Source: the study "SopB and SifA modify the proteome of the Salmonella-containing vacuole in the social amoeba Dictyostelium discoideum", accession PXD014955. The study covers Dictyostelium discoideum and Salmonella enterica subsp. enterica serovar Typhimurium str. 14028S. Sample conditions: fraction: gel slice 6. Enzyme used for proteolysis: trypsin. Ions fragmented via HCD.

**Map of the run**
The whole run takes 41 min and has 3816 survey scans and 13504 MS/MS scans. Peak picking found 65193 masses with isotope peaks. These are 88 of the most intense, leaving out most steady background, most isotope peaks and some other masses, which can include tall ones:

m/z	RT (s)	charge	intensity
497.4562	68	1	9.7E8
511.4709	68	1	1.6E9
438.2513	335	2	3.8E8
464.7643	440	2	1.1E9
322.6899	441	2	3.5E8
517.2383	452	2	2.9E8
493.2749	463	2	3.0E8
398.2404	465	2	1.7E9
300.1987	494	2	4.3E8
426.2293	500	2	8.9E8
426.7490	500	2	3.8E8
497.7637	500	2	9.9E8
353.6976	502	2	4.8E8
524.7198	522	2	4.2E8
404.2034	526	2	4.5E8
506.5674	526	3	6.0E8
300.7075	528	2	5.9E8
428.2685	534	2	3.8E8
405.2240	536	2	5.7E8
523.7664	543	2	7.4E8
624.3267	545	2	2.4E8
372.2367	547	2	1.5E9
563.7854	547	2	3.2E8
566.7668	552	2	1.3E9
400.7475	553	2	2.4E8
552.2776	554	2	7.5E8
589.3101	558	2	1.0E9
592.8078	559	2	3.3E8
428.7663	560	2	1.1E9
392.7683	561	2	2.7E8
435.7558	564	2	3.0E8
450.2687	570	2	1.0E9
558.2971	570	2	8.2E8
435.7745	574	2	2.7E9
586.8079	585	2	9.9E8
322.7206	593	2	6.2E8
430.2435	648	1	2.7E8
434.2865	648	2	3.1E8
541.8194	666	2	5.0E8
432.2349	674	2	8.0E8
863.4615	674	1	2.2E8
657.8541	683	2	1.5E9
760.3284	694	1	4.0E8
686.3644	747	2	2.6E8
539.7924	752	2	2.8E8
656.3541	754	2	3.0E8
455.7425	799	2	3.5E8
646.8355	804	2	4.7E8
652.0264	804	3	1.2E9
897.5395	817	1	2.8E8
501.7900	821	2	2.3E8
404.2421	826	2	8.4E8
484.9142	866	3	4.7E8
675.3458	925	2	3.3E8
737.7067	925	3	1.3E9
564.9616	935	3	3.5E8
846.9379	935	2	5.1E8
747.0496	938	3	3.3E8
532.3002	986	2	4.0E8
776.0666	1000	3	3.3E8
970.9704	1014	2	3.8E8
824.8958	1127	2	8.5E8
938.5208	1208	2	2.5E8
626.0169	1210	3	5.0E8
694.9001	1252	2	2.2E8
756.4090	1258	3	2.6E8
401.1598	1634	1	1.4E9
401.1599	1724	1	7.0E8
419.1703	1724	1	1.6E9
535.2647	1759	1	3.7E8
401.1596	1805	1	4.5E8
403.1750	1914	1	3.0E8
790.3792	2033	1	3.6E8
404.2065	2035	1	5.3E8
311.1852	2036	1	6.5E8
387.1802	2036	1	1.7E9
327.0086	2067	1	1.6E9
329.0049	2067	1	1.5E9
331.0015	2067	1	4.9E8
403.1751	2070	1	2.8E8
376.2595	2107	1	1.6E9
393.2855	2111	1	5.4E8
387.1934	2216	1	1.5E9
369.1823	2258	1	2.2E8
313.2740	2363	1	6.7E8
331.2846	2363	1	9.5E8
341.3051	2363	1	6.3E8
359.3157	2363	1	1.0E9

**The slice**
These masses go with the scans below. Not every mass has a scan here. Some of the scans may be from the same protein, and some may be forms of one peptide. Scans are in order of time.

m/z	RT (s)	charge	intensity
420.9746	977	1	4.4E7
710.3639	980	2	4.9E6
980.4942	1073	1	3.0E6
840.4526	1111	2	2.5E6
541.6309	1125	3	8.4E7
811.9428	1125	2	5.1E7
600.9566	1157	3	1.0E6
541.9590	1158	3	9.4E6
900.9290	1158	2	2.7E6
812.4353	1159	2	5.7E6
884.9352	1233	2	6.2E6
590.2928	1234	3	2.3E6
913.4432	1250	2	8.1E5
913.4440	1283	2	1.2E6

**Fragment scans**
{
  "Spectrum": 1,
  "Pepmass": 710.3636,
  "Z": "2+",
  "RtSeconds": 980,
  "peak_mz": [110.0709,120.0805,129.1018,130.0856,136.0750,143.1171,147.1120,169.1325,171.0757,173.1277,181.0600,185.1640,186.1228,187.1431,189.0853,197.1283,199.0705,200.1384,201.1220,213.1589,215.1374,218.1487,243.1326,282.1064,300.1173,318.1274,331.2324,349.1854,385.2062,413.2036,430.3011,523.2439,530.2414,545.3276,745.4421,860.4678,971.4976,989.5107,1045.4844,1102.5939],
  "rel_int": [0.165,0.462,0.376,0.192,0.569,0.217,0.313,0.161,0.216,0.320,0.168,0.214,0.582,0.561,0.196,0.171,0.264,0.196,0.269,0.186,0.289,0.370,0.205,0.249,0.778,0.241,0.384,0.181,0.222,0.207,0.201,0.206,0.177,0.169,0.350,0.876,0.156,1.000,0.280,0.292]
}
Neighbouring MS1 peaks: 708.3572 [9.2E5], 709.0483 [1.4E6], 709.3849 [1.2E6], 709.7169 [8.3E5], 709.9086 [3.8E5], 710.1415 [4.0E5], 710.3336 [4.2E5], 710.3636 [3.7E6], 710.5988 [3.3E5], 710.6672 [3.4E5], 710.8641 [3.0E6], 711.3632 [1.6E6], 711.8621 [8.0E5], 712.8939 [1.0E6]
Rank 1: ESTLEDSLDVIAK - 0.99
From: Citrate synthase, mitochondrial (cs, Q553V1)
Peak annotations: 989.5107 is y(9)+, 860.4678 is y(8)+, 300.1173 is b(3)-H2O+, 187.1431 is TL-CO internal, 331.2324 is y(3)+, 129.1018 is y(1)-H2O+, 218.1487 is y(2)+, 745.4421 is y(7)+, 147.1120 is y(1)+, 1102.5939 is y(10)+, 215.1374 is TL internal, 201.1220 is y(2)-NH3+, 199.0705 is b(2)-H2O+, 318.1274 is b(3)+, 185.1640 is VI-CO internal, 413.2036 is b(4)-H2O+, 243.1326 is LE internal, 430.3011 is y(4)+, 200.1384 is y(2)-H2O+, 189.0853 is a(2)+, 130.0856 is y(1)-NH3+, 213.1589 is VI internal, 197.1283 is TL-H2O internal, 545.3276 is y(5)+, 971.4976 is y(9)-H2O+

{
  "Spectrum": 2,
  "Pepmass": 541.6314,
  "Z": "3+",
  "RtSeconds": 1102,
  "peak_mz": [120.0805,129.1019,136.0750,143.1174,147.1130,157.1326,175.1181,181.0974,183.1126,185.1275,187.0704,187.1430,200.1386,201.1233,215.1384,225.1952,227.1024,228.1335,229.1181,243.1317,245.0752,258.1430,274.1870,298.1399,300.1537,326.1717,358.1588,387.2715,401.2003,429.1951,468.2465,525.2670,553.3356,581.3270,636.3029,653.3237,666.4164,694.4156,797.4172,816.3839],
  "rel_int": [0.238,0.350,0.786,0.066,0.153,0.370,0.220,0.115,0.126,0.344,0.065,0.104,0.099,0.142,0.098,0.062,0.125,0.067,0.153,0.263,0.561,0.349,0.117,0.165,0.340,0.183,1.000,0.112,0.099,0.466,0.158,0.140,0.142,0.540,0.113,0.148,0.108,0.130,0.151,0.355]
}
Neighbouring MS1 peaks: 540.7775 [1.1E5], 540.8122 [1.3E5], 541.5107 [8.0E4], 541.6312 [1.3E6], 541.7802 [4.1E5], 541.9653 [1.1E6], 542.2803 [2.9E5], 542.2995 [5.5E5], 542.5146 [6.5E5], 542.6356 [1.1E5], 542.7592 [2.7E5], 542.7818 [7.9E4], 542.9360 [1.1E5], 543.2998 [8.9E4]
Rank 1: LPEVAALIYQNTYK - 0.90
From: Citrate synthase, mitochondrial (cs, Q553V1)
Peak annotations: 136.0750 is imm Y, 581.3270 is b(6)+, 816.3839 is y(6)+, 129.1019 is y(1)-H2O+, 300.1537 is EVA internal, 326.1717 is PEV internal, 468.2465 is PEVAA internal, 147.1130 is y(1)+, 653.3237 is y(5)+, 553.3356 is a(6)+, 525.2670 is y(4)+, 694.4156 is b(7)+, 636.3029 is y(5)-NH3+, 666.4164 is a(7)+

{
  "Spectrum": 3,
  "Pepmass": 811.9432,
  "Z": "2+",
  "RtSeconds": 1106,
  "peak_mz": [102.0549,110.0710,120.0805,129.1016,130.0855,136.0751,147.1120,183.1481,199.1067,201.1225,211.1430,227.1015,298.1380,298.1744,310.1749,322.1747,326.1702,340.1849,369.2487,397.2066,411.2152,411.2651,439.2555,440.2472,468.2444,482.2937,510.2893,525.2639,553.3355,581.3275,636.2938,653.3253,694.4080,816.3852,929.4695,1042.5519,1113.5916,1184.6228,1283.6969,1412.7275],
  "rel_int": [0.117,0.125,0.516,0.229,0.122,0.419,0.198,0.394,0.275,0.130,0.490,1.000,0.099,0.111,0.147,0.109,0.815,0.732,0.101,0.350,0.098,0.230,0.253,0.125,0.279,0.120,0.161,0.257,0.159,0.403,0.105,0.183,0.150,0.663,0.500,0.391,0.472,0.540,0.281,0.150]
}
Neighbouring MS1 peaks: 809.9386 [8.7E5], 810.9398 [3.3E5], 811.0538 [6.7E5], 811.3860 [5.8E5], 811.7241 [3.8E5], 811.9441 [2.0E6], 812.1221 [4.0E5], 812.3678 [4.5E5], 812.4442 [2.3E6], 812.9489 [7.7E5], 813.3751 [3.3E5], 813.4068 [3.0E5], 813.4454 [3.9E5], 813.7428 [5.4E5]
The same neutral mass as scan 2, at another charge and at about the same time. Recurring here: that scan's b(6)+, b(7)+, y(1)+, y(4)+, y(5)+ and y(6)+.
Rank 1: LPEVAALIYQNTYK - 0.99
From: Citrate synthase, mitochondrial (cs, Q553V1)
Peak annotations: 227.1015 is PE internal, 326.1702 is PEV internal, 340.1849 is b(3)+, 816.3852 is y(6)+, 1184.6228 is y(10)+, 929.4695 is y(7)+, 211.1430 is b(2)+, 1113.5916 is y(9)+, 136.0751 is imm Y, 581.3275 is b(6)+, 183.1481 is a(2)+, 1042.5519 is y(8)+, 397.2066 is PEVA internal, 1283.6969 is y(11)+, 468.2444 is PEVAA internal, 199.1067 is PE-CO internal, 525.2639 is y(4)+, 439.2555 is b(4)+, 129.1016 is y(1)-H2O+, 147.1120 is y(1)+, 653.3253 is y(5)+, 510.2893 is b(5)+, 553.3355 is a(6)+, 694.4080 is b(7)+, 1412.7275 is y(12)+, 310.1749 is y(2)+, 130.0855 is y(1)-NH3+, 482.2937 is a(5)+, 102.0549 is imm E, 322.1747 is b(3)-H2O+, 636.2938 is y(5)-NH3+, 369.2487 is AALI internal

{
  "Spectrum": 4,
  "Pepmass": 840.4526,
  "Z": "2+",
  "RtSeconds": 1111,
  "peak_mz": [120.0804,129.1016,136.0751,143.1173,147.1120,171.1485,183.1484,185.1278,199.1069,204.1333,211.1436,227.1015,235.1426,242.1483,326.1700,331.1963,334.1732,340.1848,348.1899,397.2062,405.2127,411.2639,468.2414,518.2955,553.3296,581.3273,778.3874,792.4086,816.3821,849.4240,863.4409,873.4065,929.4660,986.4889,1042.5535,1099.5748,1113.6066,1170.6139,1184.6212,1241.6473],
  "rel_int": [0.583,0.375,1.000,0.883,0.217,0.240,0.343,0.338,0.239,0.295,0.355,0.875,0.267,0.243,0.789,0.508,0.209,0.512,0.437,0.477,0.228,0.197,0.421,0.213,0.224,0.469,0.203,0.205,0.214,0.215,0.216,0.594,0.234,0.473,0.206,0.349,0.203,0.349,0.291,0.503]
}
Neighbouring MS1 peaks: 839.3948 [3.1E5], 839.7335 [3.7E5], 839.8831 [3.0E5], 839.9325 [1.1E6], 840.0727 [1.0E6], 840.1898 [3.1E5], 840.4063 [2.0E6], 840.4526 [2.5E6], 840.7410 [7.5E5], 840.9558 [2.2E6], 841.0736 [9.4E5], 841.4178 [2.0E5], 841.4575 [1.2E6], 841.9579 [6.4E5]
Rank 1: not identified

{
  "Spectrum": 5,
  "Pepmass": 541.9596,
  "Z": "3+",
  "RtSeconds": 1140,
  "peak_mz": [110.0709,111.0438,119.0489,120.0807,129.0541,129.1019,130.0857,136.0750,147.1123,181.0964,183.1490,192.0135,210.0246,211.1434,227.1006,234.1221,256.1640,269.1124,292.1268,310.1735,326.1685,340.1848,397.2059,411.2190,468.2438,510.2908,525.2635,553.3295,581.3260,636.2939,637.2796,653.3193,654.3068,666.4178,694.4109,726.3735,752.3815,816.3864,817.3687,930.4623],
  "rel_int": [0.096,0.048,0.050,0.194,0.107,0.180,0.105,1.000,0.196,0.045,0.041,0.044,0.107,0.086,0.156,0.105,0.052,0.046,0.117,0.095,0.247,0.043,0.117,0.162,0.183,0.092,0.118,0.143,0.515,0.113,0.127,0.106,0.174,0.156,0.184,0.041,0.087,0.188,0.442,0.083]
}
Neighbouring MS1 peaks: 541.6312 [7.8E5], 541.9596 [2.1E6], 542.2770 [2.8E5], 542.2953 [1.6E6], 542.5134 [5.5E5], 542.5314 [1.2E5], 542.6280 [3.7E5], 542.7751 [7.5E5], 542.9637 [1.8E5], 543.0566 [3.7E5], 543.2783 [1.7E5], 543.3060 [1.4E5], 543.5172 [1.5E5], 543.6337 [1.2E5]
Against scan 2, the neutral mass is about 0.98 Da heavier. The peaks in common include that scan's b(6)+, b(7)+, y(1)+ and y(4)+. Moved by the same mass: that scan's y(5)+ to 654.3068, y(6)+ to 817.3687.
Rank 1: LPEVAALIYQ[+0.9840]NTYK - 0.85 or LPEVAALIYQN[+0.9840]TYK - 0.10
The doubt is over which residue is modified.
From: Citrate synthase, mitochondrial (cs, Q553V1)
Peak annotations (best match): 136.0750 is imm Y, 581.3260 is b(6)+, 817.3687 is y(6)+, 326.1685 is PEV internal, 147.1123 is y(1)+, 694.4109 is b(7)+, 468.2438 is PEVAA internal, 129.1019 is y(1)-H2O+, 654.3068 is y(5)+, 411.2190 is y(3)+, 227.1006 is PE internal, 666.4178 is a(7)+, 553.3295 is a(6)+, 637.2796 is y(5)-NH3+, 525.2635 is y(4)+, 397.2059 is PEVA internal, 636.2939 is y(5)-H2O+, 130.0857 is y(1)-NH3+, 310.1735 is y(2)+, 510.2908 is b(5)+, 211.1434 is b(2)+, 256.1640 is AAL internal, 340.1848 is b(3)+, 183.1490 is a(2)+

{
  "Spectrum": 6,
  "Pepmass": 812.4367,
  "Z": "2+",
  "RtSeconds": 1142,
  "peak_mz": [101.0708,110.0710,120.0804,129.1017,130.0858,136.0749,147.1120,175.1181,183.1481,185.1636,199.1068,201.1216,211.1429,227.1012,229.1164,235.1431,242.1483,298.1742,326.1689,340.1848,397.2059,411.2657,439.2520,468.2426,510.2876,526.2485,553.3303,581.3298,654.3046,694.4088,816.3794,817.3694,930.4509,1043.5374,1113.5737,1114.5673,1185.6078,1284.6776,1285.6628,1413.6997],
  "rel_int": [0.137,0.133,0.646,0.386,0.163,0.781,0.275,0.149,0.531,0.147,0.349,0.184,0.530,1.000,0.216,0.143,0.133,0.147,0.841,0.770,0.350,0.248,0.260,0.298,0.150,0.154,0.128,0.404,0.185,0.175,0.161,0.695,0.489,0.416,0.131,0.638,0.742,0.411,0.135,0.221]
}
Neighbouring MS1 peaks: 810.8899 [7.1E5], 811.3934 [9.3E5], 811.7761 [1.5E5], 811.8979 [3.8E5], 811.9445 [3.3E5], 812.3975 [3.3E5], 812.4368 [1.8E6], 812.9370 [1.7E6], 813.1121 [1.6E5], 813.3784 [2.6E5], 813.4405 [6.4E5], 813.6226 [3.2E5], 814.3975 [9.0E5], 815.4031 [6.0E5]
Same neutral mass as scan 5, at another charge and at about the same time. A modification may sit on another residue here, which would move the fragments between the two sites. The peaks in common include that scan's b(2)+, b(3)+, b(5)+, b(6)+, b(7)+, y(1)+, y(5)+ and y(6)+.
Rank 1: LPEVAALIYQN[+0.9840]TYK - 0.85 or LPEVAALIYQ[+0.9840]NTYK - 0.05
The doubt is over which residue is modified.
From: Citrate synthase, mitochondrial (cs, Q553V1)
Peak annotations (best match): 227.1012 is PE internal, 326.1689 is PEV internal, 136.0749 is imm Y, 340.1848 is b(3)+, 1185.6078 is y(10)+, 817.3694 is y(6)+, 1114.5673 is y(9)+, 183.1481 is a(2)+, 211.1429 is b(2)+, 930.4509 is y(7)+, 1043.5374 is y(8)+, 1284.6776 is y(11)+, 581.3298 is b(6)+, 129.1017 is y(1)-H2O+, 397.2059 is PEVA internal, 199.1068 is PE-CO internal, 468.2426 is PEVAA internal, 147.1120 is y(1)+, 439.2520 is b(4)+, 229.1164 is EV internal, 654.3046 is y(5)+, 201.1216 is EV-CO internal, 694.4088 is b(7)+, 130.0858 is y(1)-NH3+, 526.2485 is y(4)+, 510.2876 is b(5)+, 101.0708 is imm Q, 242.1483 is VAA internal, 553.3303 is a(6)+

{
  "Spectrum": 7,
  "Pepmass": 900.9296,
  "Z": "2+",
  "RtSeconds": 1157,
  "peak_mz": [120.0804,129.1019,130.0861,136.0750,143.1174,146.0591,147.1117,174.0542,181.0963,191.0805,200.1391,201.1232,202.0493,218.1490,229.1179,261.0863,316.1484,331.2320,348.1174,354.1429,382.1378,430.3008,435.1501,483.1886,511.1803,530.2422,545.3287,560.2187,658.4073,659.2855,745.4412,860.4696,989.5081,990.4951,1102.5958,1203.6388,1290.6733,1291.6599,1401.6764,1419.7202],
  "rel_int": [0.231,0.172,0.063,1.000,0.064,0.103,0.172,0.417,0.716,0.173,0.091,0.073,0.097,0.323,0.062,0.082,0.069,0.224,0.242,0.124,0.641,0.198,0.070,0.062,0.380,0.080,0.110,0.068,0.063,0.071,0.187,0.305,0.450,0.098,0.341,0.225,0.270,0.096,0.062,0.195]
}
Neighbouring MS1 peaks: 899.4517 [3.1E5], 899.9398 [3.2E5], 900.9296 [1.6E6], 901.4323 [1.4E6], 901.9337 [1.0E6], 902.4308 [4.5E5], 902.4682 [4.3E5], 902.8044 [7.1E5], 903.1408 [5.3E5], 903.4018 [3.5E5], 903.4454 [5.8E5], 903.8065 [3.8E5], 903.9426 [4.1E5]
Against scan 1, the neutral mass is about 381.13 Da heavier. The peaks in common include that scan's y(2)+, y(3)+, y(4)+, y(5)+, y(7)+, y(8)+, y(9)+ and y(10)+.
Rank 1: YW[+31.9898]ESTLEDSLDVIAK - 0.90
From: Citrate synthase, mitochondrial (cs, Q553V1)
Peak annotations: 136.0750 is imm Y, 382.1378 is b(2)+, 989.5081 is y(9)+, 511.1803 is b(3)+, 1102.5958 is y(10)+, 218.1490 is y(2)+, 860.4696 is y(8)+, 1290.6733 is y(12)+, 348.1174 is W[+31.9898]E internal, 1203.6388 is y(11)+, 331.2320 is y(3)+, 430.3008 is y(4)+, 1419.7202 is y(13)+, 745.4412 is y(7)+, 147.1117 is y(1)+, 129.1019 is y(1)-H2O+, 354.1429 is a(2)+, 545.3287 is y(5)+, 200.1391 is y(2)-H2O+, 201.1232 is y(2)-NH3+, 435.1501 is W[+31.9898]ES internal, 316.1484 is DSL internal, 658.4073 is y(6)+, 130.0861 is y(1)-NH3+, 229.1179 is LD internal, 483.1886 is a(3)+

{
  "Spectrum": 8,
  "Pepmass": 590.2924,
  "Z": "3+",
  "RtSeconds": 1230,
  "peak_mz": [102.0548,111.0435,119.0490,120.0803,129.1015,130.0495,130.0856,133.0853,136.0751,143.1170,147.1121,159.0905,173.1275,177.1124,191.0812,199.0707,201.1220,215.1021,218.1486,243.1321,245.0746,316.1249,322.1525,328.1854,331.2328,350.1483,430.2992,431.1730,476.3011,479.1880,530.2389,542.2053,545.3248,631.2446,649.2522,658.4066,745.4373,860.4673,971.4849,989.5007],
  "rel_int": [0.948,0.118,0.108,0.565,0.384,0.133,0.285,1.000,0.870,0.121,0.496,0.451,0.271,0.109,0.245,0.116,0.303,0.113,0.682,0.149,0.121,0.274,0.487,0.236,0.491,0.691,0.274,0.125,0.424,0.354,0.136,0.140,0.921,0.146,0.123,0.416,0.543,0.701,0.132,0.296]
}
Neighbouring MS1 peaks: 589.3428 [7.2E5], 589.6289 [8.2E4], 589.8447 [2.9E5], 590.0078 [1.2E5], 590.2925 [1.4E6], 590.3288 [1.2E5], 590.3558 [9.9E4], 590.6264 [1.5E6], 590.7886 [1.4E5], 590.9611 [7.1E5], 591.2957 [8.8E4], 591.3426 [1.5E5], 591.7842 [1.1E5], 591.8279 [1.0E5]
Compared with scan 7, the neutral mass is about 31.99 Da lighter. Recurring here: that scan's y(2)+, y(3)+, y(4)+, y(5)+, y(6)+, y(7)+, y(8)+ and y(9)+. Shifted by that mass: scan 7's b(2)+ to 350.1483, b(3)+ to 479.1880.
Rank 1: YWESTLEDSLDVIAK - 0.99
From: Citrate synthase, mitochondrial (cs, Q553V1)
Peak annotations: 102.0548 is imm E, 545.3248 is y(5)+, 136.0751 is imm Y, 860.4673 is y(8)+, 350.1483 is b(2)+, 218.1486 is y(2)+, 745.4373 is y(7)+, 147.1121 is y(1)+, 331.2328 is y(3)+, 322.1525 is a(2)+, 159.0905 is imm W, 658.4066 is y(6)+, 129.1015 is y(1)-H2O+, 479.1880 is b(3)+, 201.1220 is y(2)-NH3+, 989.5007 is y(9)+, 130.0856 is y(1)-NH3+, 430.2992 is y(4)+, 316.1249 is WE internal, 328.1854 is LDV internal, 243.1321 is LE internal, 971.4849 is y(9)-H2O+, 431.1730 is DSLD internal, 649.2522 is b(5)-H2O+, 245.0746 is ED internal, 215.1021 is DV internal

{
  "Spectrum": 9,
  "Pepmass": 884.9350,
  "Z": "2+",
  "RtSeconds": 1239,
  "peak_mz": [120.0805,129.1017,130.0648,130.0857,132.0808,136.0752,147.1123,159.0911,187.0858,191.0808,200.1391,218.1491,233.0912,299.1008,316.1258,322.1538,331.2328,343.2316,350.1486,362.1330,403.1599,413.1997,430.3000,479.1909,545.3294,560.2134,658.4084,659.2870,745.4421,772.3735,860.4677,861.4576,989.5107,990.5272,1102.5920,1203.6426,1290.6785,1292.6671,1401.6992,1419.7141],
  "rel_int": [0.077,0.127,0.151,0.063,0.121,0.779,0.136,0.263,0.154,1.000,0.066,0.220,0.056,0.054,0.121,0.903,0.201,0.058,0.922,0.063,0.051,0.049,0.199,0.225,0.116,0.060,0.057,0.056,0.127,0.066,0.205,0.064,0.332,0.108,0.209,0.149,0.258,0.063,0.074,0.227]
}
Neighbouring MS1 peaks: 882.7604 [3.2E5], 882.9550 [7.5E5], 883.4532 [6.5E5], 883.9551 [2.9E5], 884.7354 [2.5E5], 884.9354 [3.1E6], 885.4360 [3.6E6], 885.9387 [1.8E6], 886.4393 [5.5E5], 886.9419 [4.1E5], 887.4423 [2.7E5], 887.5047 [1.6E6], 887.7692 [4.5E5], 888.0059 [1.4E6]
The same neutral mass as scan 8, in a different charge state and at about the same time. Recurring here: scan 8's y(2)+, y(3)+, y(4)+, y(5)+, y(6)+, y(7)+, y(8)+ and y(9)+.
Rank 1: YWESTLEDSLDVIAK - 0.99
From: Citrate synthase, mitochondrial (cs, Q553V1)
Peak annotations: 350.1486 is b(2)+, 322.1538 is a(2)+, 136.0752 is imm Y, 989.5107 is y(9)+, 159.0911 is imm W, 1290.6785 is y(12)+, 1419.7141 is y(13)+, 479.1909 is b(3)+, 218.1491 is y(2)+, 1102.5920 is y(10)+, 860.4677 is y(8)+, 331.2328 is y(3)+, 430.3000 is y(4)+, 1203.6426 is y(11)+, 147.1123 is y(1)+, 129.1017 is y(1)-H2O+, 745.4421 is y(7)+, 316.1258 is WE internal, 545.3294 is y(5)+, 1401.6992 is y(13)-H2O+, 200.1391 is y(2)-H2O+, 130.0857 is y(1)-NH3+, 658.4084 is y(6)+, 403.1599 is WES internal

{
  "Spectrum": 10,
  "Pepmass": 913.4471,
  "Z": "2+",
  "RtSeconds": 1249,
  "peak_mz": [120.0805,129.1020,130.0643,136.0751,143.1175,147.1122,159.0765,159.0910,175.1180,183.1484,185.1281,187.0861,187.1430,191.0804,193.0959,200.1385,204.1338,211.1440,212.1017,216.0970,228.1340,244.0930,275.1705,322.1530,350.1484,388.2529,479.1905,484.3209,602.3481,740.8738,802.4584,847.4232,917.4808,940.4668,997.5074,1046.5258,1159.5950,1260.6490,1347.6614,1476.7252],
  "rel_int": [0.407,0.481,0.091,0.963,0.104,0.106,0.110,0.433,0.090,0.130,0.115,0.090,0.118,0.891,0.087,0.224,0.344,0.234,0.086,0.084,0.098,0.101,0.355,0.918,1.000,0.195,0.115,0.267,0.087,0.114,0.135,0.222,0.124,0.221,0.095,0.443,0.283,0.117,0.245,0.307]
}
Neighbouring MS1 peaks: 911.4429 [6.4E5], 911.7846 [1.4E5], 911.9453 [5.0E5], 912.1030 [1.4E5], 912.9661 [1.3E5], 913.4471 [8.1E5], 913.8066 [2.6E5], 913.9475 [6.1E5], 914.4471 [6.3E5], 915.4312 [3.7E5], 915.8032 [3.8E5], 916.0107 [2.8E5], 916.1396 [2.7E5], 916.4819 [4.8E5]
Rank 1: unidentified

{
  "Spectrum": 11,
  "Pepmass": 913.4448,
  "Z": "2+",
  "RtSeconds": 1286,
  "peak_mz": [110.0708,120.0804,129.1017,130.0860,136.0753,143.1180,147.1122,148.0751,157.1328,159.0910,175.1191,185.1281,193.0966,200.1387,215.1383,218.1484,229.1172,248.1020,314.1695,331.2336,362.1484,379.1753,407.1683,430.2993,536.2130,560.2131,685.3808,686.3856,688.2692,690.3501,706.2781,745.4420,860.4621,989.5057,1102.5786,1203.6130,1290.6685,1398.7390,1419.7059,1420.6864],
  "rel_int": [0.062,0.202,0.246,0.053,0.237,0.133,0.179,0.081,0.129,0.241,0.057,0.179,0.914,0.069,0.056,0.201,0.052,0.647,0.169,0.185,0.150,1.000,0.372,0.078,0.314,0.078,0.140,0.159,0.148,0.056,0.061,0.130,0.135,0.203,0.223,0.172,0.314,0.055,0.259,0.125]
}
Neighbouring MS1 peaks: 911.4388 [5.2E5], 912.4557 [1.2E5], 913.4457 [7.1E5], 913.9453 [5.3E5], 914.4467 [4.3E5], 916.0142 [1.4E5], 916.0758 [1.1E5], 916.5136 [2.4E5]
Compared with scan 9, this peptide measures about 57.02 Da heavier. Recurring here: that scan's y(3)+, y(4)+, y(7)+, y(8)+, y(9)+, y(10)+, y(12)+ and y(13)+. Shifted by that mass: that scan's b(2)+ to 407.1683, b(3)+ to 536.2130.
Rank 1: [+57.0215]-YWESTLEDSLDVIAK - 0.70 or another sequence or form - 0.30
From: Citrate synthase, mitochondrial (cs, Q553V1), if the peptide is right
Peak annotations: 379.1753 is a(2)+, 193.0966 is a(1)+, 407.1683 is b(2)+, 536.2130 is b(3)+, 1290.6685 is y(12)+, 1419.7059 is y(13)+, 129.1017 is y(1)-H2O+, 159.0910 is imm W, 136.0753 is imm Y, 1102.5786 is y(10)+, 989.5057 is y(9)+, 218.1484 is y(2)+, 331.2336 is y(3)+, 147.1122 is y(1)+, 185.1281 is IA internal, 860.4621 is y(8)+, 745.4420 is y(7)+, 157.1328 is IA-CO internal, 430.2993 is y(4)+, 200.1387 is y(2)-H2O+, 706.2781 is b(5)-H2O+, 215.1383 is TL internal, 130.0860 is y(1)-NH3+, 229.1172 is LD internal

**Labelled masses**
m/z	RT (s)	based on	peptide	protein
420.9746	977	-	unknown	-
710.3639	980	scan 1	ESTLEDSLDVIAK	cs
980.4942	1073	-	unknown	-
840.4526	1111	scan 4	unknown	-
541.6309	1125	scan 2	LPEVAALIYQNTYK	cs
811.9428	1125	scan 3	LPEVAALIYQNTYK	cs
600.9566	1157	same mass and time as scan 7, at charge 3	YW[+31.9898]ESTLEDSLDVIAK	cs
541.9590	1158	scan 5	LPEVAALIYQ[+0.9840]NTYK (site uncertain)	cs
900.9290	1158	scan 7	YW[+31.9898]ESTLEDSLDVIAK	cs
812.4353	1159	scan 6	LPEVAALIYQN[+0.9840]TYK (site uncertain)	cs
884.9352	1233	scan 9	YWESTLEDSLDVIAK	cs
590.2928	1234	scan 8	YWESTLEDSLDVIAK	cs
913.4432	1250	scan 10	unknown	-
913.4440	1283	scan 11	[+57.0215]-YWESTLEDSLDVIAK (uncertain)	cs, if the peptide is right

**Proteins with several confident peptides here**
- Scans 1, 2, 3, 5, 6, 7, 8 and 9: 3 peptides of Citrate synthase, mitochondrial (cs, Q553V1). These scans cover residues 185-213 of its 460 residues. Scan 11 may belong here too.